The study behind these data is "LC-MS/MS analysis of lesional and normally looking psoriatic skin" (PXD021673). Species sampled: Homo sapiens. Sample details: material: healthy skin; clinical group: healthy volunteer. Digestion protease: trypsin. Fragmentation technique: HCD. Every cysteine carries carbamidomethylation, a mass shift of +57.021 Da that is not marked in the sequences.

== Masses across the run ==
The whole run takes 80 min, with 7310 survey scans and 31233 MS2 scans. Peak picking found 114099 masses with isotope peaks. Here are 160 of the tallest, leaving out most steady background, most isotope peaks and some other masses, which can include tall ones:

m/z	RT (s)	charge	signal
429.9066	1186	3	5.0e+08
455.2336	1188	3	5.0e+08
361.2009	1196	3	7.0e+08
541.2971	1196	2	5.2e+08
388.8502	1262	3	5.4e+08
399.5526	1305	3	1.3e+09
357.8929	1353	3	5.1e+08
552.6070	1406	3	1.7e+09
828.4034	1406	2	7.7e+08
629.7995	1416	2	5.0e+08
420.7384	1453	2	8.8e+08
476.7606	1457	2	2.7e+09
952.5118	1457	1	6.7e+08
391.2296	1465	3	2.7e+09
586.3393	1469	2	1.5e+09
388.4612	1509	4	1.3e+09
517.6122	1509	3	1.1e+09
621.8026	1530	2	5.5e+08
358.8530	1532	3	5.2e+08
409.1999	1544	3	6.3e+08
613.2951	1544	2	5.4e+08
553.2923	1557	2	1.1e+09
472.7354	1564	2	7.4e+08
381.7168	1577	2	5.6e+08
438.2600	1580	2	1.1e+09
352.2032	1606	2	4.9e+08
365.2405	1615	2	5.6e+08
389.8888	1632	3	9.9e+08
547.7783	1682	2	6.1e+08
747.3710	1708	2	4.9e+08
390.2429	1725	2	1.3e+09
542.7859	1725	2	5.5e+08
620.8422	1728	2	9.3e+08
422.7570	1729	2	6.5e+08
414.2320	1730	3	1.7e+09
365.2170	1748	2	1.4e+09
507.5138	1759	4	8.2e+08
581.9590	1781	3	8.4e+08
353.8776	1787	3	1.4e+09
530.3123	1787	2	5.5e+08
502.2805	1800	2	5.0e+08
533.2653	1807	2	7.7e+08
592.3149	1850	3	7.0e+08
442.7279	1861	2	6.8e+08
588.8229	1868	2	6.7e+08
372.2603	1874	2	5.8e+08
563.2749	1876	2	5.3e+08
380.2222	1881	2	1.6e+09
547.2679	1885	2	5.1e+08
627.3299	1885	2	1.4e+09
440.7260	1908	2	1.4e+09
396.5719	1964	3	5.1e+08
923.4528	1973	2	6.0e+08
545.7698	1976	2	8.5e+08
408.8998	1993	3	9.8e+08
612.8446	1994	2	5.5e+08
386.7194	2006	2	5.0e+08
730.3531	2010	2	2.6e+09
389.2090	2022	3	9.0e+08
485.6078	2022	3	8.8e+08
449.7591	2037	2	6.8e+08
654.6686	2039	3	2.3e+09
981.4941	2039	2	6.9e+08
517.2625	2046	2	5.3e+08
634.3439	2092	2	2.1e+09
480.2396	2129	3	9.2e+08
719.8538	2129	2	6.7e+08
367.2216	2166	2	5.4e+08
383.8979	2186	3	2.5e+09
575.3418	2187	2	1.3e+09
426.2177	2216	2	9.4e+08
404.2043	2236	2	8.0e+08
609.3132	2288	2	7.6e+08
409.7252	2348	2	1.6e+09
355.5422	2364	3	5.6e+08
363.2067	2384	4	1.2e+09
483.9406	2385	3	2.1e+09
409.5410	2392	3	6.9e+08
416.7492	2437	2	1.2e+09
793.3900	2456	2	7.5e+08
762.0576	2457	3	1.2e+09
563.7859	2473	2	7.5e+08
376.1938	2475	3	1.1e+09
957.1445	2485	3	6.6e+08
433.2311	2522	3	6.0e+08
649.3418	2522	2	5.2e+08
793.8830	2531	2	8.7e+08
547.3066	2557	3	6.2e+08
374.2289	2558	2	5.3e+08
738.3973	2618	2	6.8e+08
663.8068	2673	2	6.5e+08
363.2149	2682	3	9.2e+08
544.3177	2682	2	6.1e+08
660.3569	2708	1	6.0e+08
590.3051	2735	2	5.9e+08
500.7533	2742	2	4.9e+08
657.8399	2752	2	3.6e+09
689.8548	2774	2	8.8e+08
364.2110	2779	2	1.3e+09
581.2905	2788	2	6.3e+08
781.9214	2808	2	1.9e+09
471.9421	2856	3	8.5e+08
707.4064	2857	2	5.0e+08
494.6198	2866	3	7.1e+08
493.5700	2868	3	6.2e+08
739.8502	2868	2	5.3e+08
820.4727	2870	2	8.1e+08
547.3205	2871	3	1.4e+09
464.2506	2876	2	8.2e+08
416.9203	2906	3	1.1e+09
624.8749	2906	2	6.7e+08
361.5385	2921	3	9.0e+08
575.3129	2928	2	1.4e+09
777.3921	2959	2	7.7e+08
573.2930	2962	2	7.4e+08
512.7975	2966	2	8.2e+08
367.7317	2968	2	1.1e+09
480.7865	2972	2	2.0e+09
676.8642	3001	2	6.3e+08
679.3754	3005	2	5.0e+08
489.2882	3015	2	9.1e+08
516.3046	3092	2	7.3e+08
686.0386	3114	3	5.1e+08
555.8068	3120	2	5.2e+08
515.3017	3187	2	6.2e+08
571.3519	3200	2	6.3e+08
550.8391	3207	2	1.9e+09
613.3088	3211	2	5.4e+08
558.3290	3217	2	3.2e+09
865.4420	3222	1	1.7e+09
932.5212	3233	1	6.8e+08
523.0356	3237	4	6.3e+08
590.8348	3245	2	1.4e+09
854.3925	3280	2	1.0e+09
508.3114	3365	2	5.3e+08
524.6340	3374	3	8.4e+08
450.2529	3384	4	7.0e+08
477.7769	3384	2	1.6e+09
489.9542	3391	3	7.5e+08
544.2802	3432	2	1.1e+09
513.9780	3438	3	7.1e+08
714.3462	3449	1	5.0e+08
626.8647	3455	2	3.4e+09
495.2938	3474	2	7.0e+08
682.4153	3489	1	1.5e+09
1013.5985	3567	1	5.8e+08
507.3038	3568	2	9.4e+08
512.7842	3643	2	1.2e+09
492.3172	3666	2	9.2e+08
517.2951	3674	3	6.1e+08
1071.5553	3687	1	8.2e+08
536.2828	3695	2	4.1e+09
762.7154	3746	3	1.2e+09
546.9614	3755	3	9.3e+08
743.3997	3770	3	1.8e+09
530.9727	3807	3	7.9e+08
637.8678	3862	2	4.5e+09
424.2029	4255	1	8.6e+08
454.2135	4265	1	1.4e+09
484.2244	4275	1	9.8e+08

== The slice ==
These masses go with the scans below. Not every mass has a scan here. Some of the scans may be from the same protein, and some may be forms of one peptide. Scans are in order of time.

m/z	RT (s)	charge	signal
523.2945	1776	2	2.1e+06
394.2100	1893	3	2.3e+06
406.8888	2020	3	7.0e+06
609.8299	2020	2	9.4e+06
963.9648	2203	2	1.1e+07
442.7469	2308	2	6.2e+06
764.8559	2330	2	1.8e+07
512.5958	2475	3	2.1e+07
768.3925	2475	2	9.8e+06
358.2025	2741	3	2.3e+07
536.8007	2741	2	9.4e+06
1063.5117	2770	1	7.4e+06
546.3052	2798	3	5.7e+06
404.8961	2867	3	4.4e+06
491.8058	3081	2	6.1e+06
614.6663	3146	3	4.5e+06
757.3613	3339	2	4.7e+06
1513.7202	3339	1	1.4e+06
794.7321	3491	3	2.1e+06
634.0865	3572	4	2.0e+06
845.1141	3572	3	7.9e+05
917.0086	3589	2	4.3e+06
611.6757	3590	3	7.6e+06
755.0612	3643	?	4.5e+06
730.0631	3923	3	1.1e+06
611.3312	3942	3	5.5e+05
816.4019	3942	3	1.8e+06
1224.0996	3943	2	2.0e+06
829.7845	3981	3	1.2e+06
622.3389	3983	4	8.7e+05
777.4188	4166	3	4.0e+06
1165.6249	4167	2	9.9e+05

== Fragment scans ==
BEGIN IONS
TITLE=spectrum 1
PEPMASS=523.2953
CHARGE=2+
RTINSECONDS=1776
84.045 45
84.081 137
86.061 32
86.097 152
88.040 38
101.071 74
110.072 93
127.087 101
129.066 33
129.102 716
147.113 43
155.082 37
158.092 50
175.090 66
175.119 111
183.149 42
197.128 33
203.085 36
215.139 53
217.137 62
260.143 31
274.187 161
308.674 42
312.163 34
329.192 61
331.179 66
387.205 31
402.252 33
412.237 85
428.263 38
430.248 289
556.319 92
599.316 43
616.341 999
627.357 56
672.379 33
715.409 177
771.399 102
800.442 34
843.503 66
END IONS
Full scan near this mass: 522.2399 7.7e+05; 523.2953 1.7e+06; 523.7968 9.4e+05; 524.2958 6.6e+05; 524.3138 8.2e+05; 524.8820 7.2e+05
Peak assignments: 175.119 is y1, 616.341 is y6, 308.674 is y6²⁺, 715.409 is y7, 843.503 is y8, 203.085 is b2, 331.179 is b3, 430.248 is b4, 158.092 is y1-NH3, 599.316 is y6-NH3, 412.237 is b4-H2O, 175.090 is a2, 402.252 is a4, 197.128 is internal-VP, 260.143 is internal-MK, 84.081 is imm K-NH3
Peptide candidates: {"AMKVPVSTGR": "fairly confident, 90%"}
From: Epiplakin (EPPK1, P58107)

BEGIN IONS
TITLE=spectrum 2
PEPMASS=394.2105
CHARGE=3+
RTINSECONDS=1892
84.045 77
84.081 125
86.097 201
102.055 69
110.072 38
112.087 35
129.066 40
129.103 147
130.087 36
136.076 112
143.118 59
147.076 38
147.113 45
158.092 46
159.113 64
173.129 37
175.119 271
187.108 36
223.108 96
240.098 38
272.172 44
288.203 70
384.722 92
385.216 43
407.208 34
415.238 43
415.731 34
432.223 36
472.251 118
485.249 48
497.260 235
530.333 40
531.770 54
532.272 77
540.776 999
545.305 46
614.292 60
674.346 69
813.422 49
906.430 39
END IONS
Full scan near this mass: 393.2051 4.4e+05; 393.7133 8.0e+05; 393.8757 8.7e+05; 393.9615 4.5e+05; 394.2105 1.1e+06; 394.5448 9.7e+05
Peak assignments: 175.119 is y1, 432.223 is y3, 545.305 is y4, 674.346 is y5, 415.731 is y6²⁺, 497.260 is y7²⁺, 540.776 is y8²⁺, 187.108 is b2, 158.092 is y1-NH3, 813.422 is y6-NH3, 531.770 is y8-H2O²⁺, 159.113 is a2, 84.045 is imm E-H2O, 86.097 is imm L/I, 102.055 is imm E, 112.087 is imm R-NH3, 136.076 is imm Y, 532.272 is y8-H2O²⁺ iso1
Peptide candidates: {"VSYRELQER picked at isotope +1": "confident, 99%"}
From: Epiplakin (EPPK1, P58107)

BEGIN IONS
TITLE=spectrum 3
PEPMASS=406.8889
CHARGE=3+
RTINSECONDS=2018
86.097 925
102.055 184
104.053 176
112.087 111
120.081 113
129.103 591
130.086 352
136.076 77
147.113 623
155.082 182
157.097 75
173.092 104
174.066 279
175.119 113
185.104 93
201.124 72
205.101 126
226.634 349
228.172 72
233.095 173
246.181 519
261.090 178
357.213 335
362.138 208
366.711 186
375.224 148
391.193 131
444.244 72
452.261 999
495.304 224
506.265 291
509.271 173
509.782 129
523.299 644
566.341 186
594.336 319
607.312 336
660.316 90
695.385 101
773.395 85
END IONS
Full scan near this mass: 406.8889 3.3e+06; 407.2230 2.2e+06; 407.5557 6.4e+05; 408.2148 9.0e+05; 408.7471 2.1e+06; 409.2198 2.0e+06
Peak assignments: 147.113 is y1, 246.181 is y2, 375.224 is y3, 506.265 is y4, 607.312 is y5, 129.103 is y1-H2O, 130.086 is y1-NH3, 228.172 is y2-H2O, 357.213 is y3-H2O, 444.244 is y8-H2O²⁺, 452.261 is b4-H2O, 226.634 is b4-H2O²⁺, 523.299 is b5-H2O, 594.336 is b6-H2O, 695.385 is b7-H2O, 102.055 is a1, 173.092 is a2, 205.101 is internal-TM-CO, 233.095 is internal-TM, 261.090 is internal-ME, 362.138 is internal-TME, 86.097 is imm L/I, 104.053 is imm M, 112.087 is imm R-NH3
Peptide candidates: {"EALRAATMEVK": "confident, 99%"}
From: Epiplakin (EPPK1, P58107)

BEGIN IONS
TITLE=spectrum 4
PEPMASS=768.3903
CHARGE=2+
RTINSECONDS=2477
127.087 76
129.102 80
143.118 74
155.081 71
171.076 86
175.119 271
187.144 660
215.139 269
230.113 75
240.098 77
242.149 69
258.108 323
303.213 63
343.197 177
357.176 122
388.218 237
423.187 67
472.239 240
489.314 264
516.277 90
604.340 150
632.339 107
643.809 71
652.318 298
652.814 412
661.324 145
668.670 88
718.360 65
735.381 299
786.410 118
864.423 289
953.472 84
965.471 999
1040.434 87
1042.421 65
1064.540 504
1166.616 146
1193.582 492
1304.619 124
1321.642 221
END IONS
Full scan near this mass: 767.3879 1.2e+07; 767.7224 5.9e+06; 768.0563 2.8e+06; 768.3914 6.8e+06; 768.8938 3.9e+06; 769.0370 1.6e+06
Peak assignments: 175.119 is y1, 303.213 is y2, 489.314 is y4, 604.340 is y5, 735.381 is y6, 864.423 is y7, 965.471 is y8, 1064.540 is y9, 1193.582 is y10, 1321.642 is y11, 661.324 is y11²⁺, 215.139 is b2, 343.197 is b3, 472.239 is b4, 718.360 is y6-NH3, 1304.619 is y11-NH3, 652.318 is y11-H2O²⁺, 652.814 is y11-NH3²⁺, 187.144 is a2, 230.113 is internal-QE-CO, 240.098 is internal-QE-H2O, 242.149 is internal-LQ, 258.108 is internal-QE, 357.176 is internal-QEV
Peptide candidates: {"TLQEVTEMDSVKR": "confident, 99%"}
From: Epiplakin (EPPK1, P58107)

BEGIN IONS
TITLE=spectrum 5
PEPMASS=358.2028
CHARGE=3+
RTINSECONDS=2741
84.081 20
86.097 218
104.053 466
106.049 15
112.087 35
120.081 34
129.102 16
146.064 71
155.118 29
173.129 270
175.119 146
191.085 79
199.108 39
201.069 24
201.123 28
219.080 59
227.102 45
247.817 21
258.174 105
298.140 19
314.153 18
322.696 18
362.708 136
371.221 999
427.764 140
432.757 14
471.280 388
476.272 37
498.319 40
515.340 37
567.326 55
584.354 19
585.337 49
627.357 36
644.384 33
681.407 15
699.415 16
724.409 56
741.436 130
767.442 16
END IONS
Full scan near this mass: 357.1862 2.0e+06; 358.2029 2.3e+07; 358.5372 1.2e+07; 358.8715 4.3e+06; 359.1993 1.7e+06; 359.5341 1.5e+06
Peak assignments: 175.119 is y1, 515.340 is y4, 258.174 is y4²⁺, 644.384 is y5, 322.696 is y5²⁺, 741.436 is y6, 371.221 is y6²⁺, 247.817 is y6³⁺, 427.764 is y7²⁺, 471.280 is y8²⁺, 219.080 is b2, 498.319 is y4-NH3, 627.357 is y5-NH3, 724.409 is y6-NH3, 362.708 is y6-NH3²⁺, 201.069 is b2-H2O, 314.153 is b3-H2O, 191.085 is a2, 173.129 is internal-SI-CO, 199.108 is internal-PE-CO, 201.123 is internal-SI, 227.102 is internal-PE, 298.140 is internal-PEA, 567.326 is internal-PEALR, 86.097 is imm L/I, 104.053 is imm M, 112.087 is imm R-NH3
Peptide candidates: {"MSIPEALRR": "confident, 99%"}
From: Epiplakin (EPPK1, P58107)

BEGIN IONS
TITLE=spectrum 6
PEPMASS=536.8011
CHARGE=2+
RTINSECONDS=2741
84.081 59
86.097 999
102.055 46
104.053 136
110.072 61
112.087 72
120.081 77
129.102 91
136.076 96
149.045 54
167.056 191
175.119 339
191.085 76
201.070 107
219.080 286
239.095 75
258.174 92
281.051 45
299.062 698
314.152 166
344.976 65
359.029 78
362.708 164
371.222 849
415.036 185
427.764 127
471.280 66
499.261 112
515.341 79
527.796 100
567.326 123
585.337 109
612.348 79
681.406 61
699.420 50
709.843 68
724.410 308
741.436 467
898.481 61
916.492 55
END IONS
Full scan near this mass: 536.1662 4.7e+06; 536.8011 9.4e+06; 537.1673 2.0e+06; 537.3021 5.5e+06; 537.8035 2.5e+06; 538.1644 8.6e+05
The same neutral mass as scan 5, in a different charge state and at about the same time. The peaks in common include that scan's b2, y1, y4, y4²⁺, y6, y6²⁺, y7²⁺ and y8²⁺.
Peak assignments: 175.119 is y1, 515.341 is y4, 258.174 is y4²⁺, 741.436 is y6, 371.222 is y6²⁺, 427.764 is y7²⁺, 471.280 is y8²⁺, 219.080 is b2, 898.481 is b8, 724.410 is y6-NH3, 362.708 is y6-NH3²⁺, 201.070 is b2-H2O, 314.152 is b3-H2O, 191.085 is a2, 527.796 is parent-H2O²⁺, 567.326 is internal-PEALR, 86.097 is imm L/I, 102.055 is imm E, 104.053 is imm M, 112.087 is imm R-NH3
Peptide candidates: {"MSIPEALRR": "confident, 99%"}
From: Epiplakin (EPPK1, P58107)

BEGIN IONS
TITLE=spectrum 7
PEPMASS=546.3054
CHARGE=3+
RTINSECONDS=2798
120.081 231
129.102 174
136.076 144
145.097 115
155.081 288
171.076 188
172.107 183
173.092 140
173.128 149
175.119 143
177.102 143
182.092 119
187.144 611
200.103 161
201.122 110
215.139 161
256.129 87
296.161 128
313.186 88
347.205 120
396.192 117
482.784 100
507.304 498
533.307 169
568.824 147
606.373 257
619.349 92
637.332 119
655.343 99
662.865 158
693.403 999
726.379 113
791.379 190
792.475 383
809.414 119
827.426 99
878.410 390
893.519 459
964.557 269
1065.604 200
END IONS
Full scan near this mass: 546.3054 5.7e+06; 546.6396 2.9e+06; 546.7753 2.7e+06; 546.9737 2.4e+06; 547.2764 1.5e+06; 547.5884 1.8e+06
Peak assignments: 175.119 is y1, 507.304 is y4, 606.373 is y5, 693.403 is y6, 347.205 is y6²⁺, 792.475 is y7, 893.519 is y8, 964.557 is y9, 482.784 is y9²⁺, 1065.604 is y10, 533.307 is y10²⁺, 568.824 is y11²⁺, 619.349 is y12²⁺, 662.865 is y13²⁺, 200.103 is b2, 313.186 is b3, 182.092 is b2-H2O, 296.161 is b3-NH3, 655.343 is b7-H2O, 726.379 is b8-H2O, 827.426 is b9-H2O, 172.107 is a2, 145.097 is internal-TA-CO, 155.081 is internal-TA-H2O, 173.092 is internal-TA, 173.128 is internal-LS-CO, 201.122 is internal-LS, 120.081 is imm F
Peptide candidates: {"QALSTATATVSVGKFR": "confident, 99%"}
From: Epiplakin (EPPK1, P58107)

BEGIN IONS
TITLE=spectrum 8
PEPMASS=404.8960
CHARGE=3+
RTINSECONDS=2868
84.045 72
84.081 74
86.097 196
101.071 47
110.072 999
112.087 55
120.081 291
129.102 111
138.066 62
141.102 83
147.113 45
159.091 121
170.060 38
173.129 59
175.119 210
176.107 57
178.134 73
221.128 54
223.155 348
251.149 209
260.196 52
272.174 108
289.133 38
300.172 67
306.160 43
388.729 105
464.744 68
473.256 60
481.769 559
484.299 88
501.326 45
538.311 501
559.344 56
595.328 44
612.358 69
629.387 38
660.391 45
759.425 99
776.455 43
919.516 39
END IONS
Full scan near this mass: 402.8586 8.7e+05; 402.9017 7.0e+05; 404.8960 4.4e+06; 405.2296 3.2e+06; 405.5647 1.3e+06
Peak assignments: 175.119 is y1, 501.326 is y4, 629.387 is y5, 776.455 is y6, 388.729 is y6²⁺, 481.769 is y7²⁺, 538.311 is y8²⁺, 251.149 is b2, 484.299 is y4-NH3, 612.358 is y5-NH3, 759.425 is y6-NH3, 473.256 is y7-NH3²⁺, 223.155 is a2, 272.174 is internal-LW-CO, 300.172 is internal-LW, 84.045 is imm Q-NH3, 86.097 is imm L/I, 101.071 is imm Q, 110.072 is imm H, 112.087 is imm R-NH3, 120.081 is imm F, 159.091 is imm W
Peptide candidates: {"HLWFQGIRR": "confident, 99%"}
From: Epiplakin (EPPK1, P58107)

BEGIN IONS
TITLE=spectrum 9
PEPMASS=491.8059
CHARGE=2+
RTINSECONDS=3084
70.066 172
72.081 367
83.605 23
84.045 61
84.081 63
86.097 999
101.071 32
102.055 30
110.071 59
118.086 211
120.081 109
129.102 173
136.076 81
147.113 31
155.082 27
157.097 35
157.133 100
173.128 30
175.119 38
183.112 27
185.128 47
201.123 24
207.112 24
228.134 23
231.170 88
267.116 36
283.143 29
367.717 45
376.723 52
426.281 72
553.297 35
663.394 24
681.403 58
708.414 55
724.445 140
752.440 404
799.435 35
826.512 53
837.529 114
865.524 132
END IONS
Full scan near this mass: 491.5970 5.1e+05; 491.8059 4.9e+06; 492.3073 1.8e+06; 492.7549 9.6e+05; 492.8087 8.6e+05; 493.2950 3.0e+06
Peak assignments: 118.086 is y1, 231.170 is y2, 826.512 is y8, 157.097 is b2, 426.281 is b4, 681.403 is b7, 752.440 is b8, 376.723 is b8²⁺, 865.524 is b9, 663.394 is b7-H2O, 367.717 is b8-H2O²⁺, 129.102 is a2, 724.445 is a8, 837.529 is a9, 155.082 is internal-PG, 157.133 is internal-AL-CO, 185.128 is internal-AL, 70.066 is imm P, 72.081 is imm V, 86.097 is imm L/I
Peptide candidates: {"GVLRPGTALV": "confident, 99%"}
From: Epiplakin (EPPK1, P58107)

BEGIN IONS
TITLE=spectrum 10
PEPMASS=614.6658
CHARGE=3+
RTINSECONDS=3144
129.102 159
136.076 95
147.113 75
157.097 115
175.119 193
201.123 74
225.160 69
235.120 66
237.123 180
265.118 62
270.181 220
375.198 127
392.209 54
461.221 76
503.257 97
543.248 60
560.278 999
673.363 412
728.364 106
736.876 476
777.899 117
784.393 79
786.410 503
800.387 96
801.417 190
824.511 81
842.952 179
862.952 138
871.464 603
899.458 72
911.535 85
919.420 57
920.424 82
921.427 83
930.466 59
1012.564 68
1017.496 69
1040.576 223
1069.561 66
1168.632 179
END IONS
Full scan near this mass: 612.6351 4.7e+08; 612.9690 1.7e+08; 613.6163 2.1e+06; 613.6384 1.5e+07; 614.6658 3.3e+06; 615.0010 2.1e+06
Peak assignments: 175.119 is y1, 375.198 is y3, 503.257 is y4, 560.278 is y5, 673.363 is y6, 801.417 is y7, 930.466 is y8, 1017.496 is y9, 736.876 is y13²⁺, 786.410 is y14²⁺, 842.952 is y15²⁺, 871.464 is y16²⁺, 157.097 is b2, 270.181 is b3, 911.535 is b9, 1040.576 is b10, 1168.632 is b11, 543.248 is y5-NH3, 784.393 is y7-NH3, 392.209 is y7-H2O²⁺, 728.364 is y13-NH3²⁺, 777.899 is y14-NH3²⁺, 862.952 is y16-NH3²⁺, 129.102 is a2, 201.123 is internal-LS
Peptide candidates: {"VGLVGRELSEQLGQAER picked at isotope +1": "confident, 99%"}
From: Epiplakin (EPPK1, P58107)

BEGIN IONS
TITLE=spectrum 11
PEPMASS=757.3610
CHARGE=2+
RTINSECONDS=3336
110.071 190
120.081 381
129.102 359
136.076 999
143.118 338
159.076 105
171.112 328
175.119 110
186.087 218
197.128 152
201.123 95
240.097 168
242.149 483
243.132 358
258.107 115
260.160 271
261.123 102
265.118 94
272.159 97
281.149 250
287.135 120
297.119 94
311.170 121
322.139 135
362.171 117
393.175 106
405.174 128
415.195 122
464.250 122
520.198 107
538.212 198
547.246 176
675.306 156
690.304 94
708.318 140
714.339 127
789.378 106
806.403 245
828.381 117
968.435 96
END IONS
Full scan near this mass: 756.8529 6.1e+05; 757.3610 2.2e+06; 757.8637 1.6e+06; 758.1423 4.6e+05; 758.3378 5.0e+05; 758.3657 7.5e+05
Peak assignments: 260.160 is y2, 806.403 is y7, 171.112 is b2, 272.159 is b3, 708.318 is b7, 968.435 is b9, 242.149 is y2-H2O, 243.132 is y2-NH3, 789.378 is y7-NH3, 311.170 is b4-H2O, 690.304 is b7-H2O, 143.118 is a2, 159.076 is internal-TG, 186.087 is internal-GQ, 201.123 is internal-VT, 261.123 is internal-PY, 265.118 is internal-YT, 287.135 is internal-TGQ, 322.139 is internal-TGY, 362.171 is internal-PYT, 415.195 is internal-TGQQ, 547.246 is internal-PYTGQ, 675.306 is internal-PYTGQQ, 136.076 is imm Y
Peptide candidates: {"AVTGYTDPYTGQQI": "fairly confident, 90%"}
From: Epiplakin (EPPK1, P58107)

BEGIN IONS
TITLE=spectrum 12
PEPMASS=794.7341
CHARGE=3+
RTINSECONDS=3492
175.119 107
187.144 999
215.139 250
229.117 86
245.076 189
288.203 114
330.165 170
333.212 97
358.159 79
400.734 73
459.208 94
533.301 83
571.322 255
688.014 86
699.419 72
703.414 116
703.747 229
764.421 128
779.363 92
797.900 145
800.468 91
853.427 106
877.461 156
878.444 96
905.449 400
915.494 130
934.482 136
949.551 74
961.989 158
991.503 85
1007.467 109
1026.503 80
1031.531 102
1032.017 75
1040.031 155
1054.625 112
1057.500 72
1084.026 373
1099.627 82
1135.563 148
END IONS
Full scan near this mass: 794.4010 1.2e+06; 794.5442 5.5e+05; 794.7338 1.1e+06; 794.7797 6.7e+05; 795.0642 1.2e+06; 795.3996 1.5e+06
Peak assignments: 333.212 is y3, 779.363 is y7, 1007.467 is y9, 1135.563 is y10, 797.900 is y15²⁺, 905.449 is y17²⁺, 961.989 is y18²⁺, 1026.503 is y19²⁺, 1084.026 is y20²⁺, 215.139 is b2, 330.165 is b3, 459.208 is b4, 853.427 is y16-NH3²⁺, 187.144 is a2, 229.117 is internal-LD, 245.076 is internal-DE, 358.159 is internal-LDE
Peptide candidates: {"TLDELSQGTTTVKEVAEMDSVK picked at isotope +1": "fairly confident, 90%"}
From: Epiplakin (EPPK1, P58107)

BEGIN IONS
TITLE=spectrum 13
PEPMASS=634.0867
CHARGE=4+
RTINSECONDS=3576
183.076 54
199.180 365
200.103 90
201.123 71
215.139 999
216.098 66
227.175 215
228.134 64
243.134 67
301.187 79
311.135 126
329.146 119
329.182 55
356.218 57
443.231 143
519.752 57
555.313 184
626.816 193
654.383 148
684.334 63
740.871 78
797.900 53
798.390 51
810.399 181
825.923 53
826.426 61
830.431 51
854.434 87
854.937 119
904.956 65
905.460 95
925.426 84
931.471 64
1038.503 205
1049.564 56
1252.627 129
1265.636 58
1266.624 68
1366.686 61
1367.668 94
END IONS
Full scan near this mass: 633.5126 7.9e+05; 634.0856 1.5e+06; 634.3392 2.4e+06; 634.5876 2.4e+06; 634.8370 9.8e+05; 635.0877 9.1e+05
Peak assignments: 215.139 is y2, 443.231 is y4, 830.431 is y7, 1252.627 is y11, 626.816 is y11²⁺, 684.334 is y12²⁺, 740.871 is y13²⁺, 825.923 is y15²⁺, 854.434 is y16²⁺, 904.956 is y17²⁺, 227.175 is b2, 356.218 is b3, 555.313 is b5, 654.383 is b6, 931.471 is y18-H2O²⁺, 199.180 is a2, 200.103 is internal-AQ, 216.098 is internal-TGG, 228.134 is internal-QV, 243.134 is internal-LE, 311.135 is internal-EAQ-H2O, 329.146 is internal-EAQ, 329.182 is internal-VATG, 826.426 is y15²⁺ iso1, 854.937 is y16²⁺ iso1, 905.460 is y17²⁺ iso1
Peptide candidates: {"LLEAQVATGGIIDPTSHHHLPMPV": "confident, 99%"}
From: Epiplakin (EPPK1, P58107)

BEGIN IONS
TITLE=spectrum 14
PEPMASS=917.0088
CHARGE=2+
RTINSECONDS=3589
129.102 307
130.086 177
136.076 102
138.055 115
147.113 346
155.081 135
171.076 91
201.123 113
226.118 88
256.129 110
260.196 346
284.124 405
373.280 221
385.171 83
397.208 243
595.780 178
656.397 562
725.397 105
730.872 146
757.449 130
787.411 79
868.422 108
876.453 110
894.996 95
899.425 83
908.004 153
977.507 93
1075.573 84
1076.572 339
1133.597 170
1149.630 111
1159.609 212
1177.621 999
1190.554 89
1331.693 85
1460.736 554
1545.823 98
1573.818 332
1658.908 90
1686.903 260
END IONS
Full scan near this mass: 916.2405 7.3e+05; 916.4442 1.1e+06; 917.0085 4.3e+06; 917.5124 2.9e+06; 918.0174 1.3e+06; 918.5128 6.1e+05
Peak assignments: 147.113 is y1, 260.196 is y2, 373.280 is y3, 656.397 is y6, 757.449 is y7, 201.123 is b2, 876.453 is b8, 977.507 is b9, 1076.572 is b10, 1177.621 is b11, 1331.693 is b13, 1460.736 is b14, 730.872 is b14²⁺, 1573.818 is b15, 787.411 is b15²⁺, 1686.903 is b16, 129.102 is y1-H2O, 130.086 is y1-NH3, 1159.609 is b11-H2O, 1149.630 is a11, 1545.823 is a15, 1658.908 is a16, 908.004 is parent-H2O²⁺, 155.081 is internal-PG, 256.129 is internal-TPG, 284.124 is internal-PGE, 385.171 is internal-TPGE, 397.208 is internal-PGEL
Peptide candidates: {"VTFSGLRDTVTPGELLK": "confident, 99%"}
From: Epiplakin (EPPK1, P58107)

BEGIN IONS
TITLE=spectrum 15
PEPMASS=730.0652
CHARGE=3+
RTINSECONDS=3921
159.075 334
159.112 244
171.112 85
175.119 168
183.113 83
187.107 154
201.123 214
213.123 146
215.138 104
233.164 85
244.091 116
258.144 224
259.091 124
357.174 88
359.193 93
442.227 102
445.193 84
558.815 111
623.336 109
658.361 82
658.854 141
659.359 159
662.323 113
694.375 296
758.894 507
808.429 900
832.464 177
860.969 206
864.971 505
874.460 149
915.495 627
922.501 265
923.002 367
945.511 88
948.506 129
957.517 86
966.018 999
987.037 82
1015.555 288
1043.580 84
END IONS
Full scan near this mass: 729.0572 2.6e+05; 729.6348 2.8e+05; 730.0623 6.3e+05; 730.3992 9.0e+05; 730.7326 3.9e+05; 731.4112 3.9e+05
Peak assignments: 175.119 is y1, 832.464 is y7, 558.815 is y9²⁺, 623.336 is y10²⁺, 658.854 is y11²⁺, 694.375 is y12²⁺, 758.894 is y13²⁺, 808.429 is y14²⁺, 864.971 is y15²⁺, 915.495 is y16²⁺, 966.018 is y17²⁺, 1015.555 is y18²⁺, 159.075 is b2, 258.144 is b3, 359.193 is b4, 442.227 is b5-H2O, 874.460 is b17-H2O²⁺, 171.112 is internal-AV, 183.113 is internal-VT-H2O, 201.123 is internal-VT, 215.138 is internal-TL, 659.359 is y11²⁺ iso1
Peptide candidates: {"SAVTTLVEAAERQPLQATFR": "confident, 99%"}
From: Epiplakin (EPPK1, P58107)

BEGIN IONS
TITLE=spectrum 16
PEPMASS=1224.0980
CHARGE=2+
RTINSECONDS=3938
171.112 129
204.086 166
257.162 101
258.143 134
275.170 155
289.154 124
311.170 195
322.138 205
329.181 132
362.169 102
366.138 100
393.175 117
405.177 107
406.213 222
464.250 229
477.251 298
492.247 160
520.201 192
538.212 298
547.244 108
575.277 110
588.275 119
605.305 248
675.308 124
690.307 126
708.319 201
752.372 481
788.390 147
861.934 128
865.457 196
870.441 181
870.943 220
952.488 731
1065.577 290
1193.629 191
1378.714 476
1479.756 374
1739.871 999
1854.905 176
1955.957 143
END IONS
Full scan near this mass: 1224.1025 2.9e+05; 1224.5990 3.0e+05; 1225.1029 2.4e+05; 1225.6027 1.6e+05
Compared with scan 11, the neutral mass is about 933.47 Da heavier. Recurring here: scan 11's b2 and b7. Moved by the same mass: that scan's y2 to 1193.629 (y10 here), y7 to 1739.871 (y15 here).
Peak assignments: 275.170 is y2, 406.213 is y3, 477.251 is y4, 605.305 is y5, 752.372 is y6, 865.457 is y7, 952.488 is y8, 1065.577 is y9, 1193.629 is y10, 1378.714 is y12, 1479.756 is y13, 1739.871 is y15, 870.441 is y15²⁺, 1854.905 is y16, 1955.957 is y17, 171.112 is b2, 329.181 is b4, 492.247 is b5, 708.319 is b7, 257.162 is y2-H2O, 258.143 is y2-NH3, 588.275 is y5-NH3, 861.934 is y15-NH3²⁺, 311.170 is b4-H2O, 575.277 is b6-H2O, 690.307 is b7-H2O, 464.250 is a5, 322.138 is internal-TGY, 362.169 is internal-PYT, 675.308 is internal-PYTGQQ, 870.943 is y15²⁺ iso1
Peptide candidates: {"AVTGYTDPYTGQQISLFQAMQK": "confident, 99%"}
From: Epiplakin (EPPK1, P58107)

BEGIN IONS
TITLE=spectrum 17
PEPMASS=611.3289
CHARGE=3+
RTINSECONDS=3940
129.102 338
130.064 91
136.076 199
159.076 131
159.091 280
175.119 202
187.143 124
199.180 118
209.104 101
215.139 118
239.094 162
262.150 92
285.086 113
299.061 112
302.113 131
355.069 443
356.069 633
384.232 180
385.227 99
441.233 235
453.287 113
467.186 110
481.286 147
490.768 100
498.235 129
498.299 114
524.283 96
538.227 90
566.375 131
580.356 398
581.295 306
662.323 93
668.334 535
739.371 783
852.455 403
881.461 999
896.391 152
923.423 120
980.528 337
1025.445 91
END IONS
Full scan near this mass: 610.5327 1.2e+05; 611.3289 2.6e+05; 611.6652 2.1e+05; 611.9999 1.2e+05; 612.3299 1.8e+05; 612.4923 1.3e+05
Peak assignments: 175.119 is y1, 262.150 is y2, 524.283 is y4, 668.334 is y6, 739.371 is y7, 852.455 is y8, 384.232 is b4, 481.286 is b5, 580.356 is b6, 881.461 is b8, 441.233 is b8²⁺, 980.528 is b9, 490.768 is b9²⁺, 159.076 is internal-AS, 302.113 is internal-WD, 498.235 is internal-PVWD, 136.076 is imm Y, 159.091 is imm W
Peptide candidates: {"GRAVPVWDVLASGYVSR": "fairly confident, 90%"}
From: Epiplakin (EPPK1, P58107)

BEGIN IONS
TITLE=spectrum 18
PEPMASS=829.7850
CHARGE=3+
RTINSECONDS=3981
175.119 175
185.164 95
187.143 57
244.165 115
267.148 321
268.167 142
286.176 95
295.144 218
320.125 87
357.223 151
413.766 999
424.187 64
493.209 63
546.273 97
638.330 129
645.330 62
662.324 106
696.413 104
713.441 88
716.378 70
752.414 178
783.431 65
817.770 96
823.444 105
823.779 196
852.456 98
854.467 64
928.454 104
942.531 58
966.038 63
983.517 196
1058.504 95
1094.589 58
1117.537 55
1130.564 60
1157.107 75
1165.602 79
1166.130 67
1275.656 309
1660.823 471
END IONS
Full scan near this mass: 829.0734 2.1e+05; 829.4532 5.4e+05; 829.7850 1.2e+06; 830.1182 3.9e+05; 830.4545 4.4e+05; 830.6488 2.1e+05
Peak assignments: 175.119 is y1, 713.441 is y6, 357.223 is y6²⁺, 413.766 is y7²⁺, 752.414 is y14²⁺, 852.456 is y16²⁺, 1094.589 is y20²⁺, 783.431 is b7, 854.467 is b8, 983.517 is b9, 1130.564 is b10, 1660.823 is b16, 696.413 is y6-NH3, 823.444 is parent-H2O³⁺, 823.779 is parent-NH3³⁺, 268.167 is internal-ALT-H2O, 286.176 is internal-ALT
Peptide candidates: {"AAREELLAEFGSGTLDLPALTRR picked at isotope +1": "fairly confident, 90%"}
From: Epiplakin (EPPK1, P58107)

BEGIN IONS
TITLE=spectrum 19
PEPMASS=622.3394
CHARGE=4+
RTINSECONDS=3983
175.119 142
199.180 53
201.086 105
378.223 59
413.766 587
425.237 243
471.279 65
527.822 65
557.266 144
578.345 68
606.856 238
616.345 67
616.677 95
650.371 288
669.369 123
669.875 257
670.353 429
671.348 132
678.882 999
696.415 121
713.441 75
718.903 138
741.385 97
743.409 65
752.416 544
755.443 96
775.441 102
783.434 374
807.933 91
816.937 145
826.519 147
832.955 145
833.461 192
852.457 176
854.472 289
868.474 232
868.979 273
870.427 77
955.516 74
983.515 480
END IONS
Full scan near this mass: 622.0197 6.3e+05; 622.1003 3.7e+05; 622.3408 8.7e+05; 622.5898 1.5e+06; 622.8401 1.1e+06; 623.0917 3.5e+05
Peak assignments: 175.119 is y1, 713.441 is y6, 826.519 is y7, 413.766 is y7²⁺, 471.279 is y8²⁺, 527.822 is y9²⁺, 578.345 is y10²⁺, 606.856 is y11²⁺, 650.371 is y12²⁺, 678.882 is y13²⁺, 752.416 is y14²⁺, 816.937 is y15²⁺, 852.457 is y16²⁺, 557.266 is b5, 670.353 is b6, 783.434 is b7, 854.472 is b8, 983.515 is b9, 696.415 is y6-NH3, 669.875 is y13-H2O²⁺, 743.409 is y14-H2O²⁺, 807.933 is y15-H2O²⁺, 755.443 is a7, 955.516 is a9, 201.086 is internal-AE
Peptide candidates: {"AAREELLAEFGSGTLDLPALTRR": "confident, 99%"}
From: Epiplakin (EPPK1, P58107)

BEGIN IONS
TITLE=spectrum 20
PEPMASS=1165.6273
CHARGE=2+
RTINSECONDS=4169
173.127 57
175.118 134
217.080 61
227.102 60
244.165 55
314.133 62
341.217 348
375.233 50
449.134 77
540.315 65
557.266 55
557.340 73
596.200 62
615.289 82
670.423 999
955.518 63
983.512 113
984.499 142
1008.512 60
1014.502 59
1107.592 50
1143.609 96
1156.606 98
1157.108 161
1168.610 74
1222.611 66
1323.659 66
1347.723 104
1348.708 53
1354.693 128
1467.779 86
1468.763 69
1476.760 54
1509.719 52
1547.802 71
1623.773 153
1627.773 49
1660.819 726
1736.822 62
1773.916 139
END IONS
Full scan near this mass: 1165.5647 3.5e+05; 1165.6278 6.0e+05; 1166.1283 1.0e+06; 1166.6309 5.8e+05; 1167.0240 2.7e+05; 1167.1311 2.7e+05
Against scan 19, this peptide measures about 156.09 Da lighter. Shared peaks include that scan's b5, b9 and y1. Shifted by that mass: scan 19's y6 to 557.340 (y5 here), y7 to 670.423 (y6 here).
Peak assignments: 175.118 is y1, 557.340 is y5, 670.423 is y6, 1347.723 is y13, 1476.760 is y14, 1547.802 is y15, 557.266 is b5, 983.512 is b9, 1660.819 is b16, 540.315 is y5-NH3, 955.518 is a9, 1156.606 is parent-H2O²⁺, 1157.108 is parent-NH3²⁺
Peptide candidates: {"AAREELLAEFGSGTLDLPALTR": "fairly confident, 90%"}
From: Epiplakin (EPPK1, P58107)

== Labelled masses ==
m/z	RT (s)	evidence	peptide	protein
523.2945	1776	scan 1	AMKVPVSTGR	EPPK1
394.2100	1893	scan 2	VSYRELQER picked at isotope +1	EPPK1
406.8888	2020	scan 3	EALRAATMEVK	EPPK1
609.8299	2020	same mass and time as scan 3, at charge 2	EALRAATMEVK	EPPK1
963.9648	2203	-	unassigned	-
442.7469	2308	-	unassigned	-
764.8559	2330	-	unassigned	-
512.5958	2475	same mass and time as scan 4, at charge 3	TLQEVTEMDSVKR	EPPK1
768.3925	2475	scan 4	TLQEVTEMDSVKR	EPPK1
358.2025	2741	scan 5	MSIPEALRR	EPPK1
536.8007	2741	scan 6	MSIPEALRR	EPPK1
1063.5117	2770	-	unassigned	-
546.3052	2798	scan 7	QALSTATATVSVGKFR	EPPK1
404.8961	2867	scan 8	HLWFQGIRR	EPPK1
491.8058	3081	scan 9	GVLRPGTALV	EPPK1
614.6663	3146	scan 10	VGLVGRELSEQLGQAER picked at isotope +1	EPPK1
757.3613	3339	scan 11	AVTGYTDPYTGQQI	EPPK1
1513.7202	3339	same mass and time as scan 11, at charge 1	AVTGYTDPYTGQQI	EPPK1
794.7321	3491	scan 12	TLDELSQGTTTVKEVAEMDSVK picked at isotope +1	EPPK1
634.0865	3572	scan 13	LLEAQVATGGIIDPTSHHHLPMPV	EPPK1
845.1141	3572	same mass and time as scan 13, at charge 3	LLEAQVATGGIIDPTSHHHLPMPV	EPPK1
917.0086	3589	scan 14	VTFSGLRDTVTPGELLK	EPPK1
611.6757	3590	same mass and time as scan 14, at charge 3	VTFSGLRDTVTPGELLK	EPPK1
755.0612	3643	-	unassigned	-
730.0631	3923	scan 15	SAVTTLVEAAERQPLQATFR	EPPK1
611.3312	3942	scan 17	GRAVPVWDVLASGYVSR	EPPK1
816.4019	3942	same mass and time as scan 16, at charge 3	AVTGYTDPYTGQQISLFQAMQK	EPPK1
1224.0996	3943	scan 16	AVTGYTDPYTGQQISLFQAMQK	EPPK1
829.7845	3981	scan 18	AAREELLAEFGSGTLDLPALTRR picked at isotope +1	EPPK1
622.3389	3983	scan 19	AAREELLAEFGSGTLDLPALTRR	EPPK1
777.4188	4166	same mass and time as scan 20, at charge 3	AAREELLAEFGSGTLDLPALTR	EPPK1
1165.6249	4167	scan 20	AAREELLAEFGSGTLDLPALTR	EPPK1

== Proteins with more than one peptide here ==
- Scans 1, 2, 3, 4, 5, 6, 7, 8, 9, 10, 11, 12, 13, 14, 15, 16, 17, 18, 19 and 20: 18 peptides of Epiplakin (EPPK1, P58107). These scans cover residues 489-504, 558-574, 687-708, 1039-1062, 1306-1322, 1452-1461, 1503-1522, 1543-1564, 1585-1593, 2063-2071, 2171-2179, 2252-2261, 2515-2525, 2531-2570 and 2742-2754 of its 5088 residues.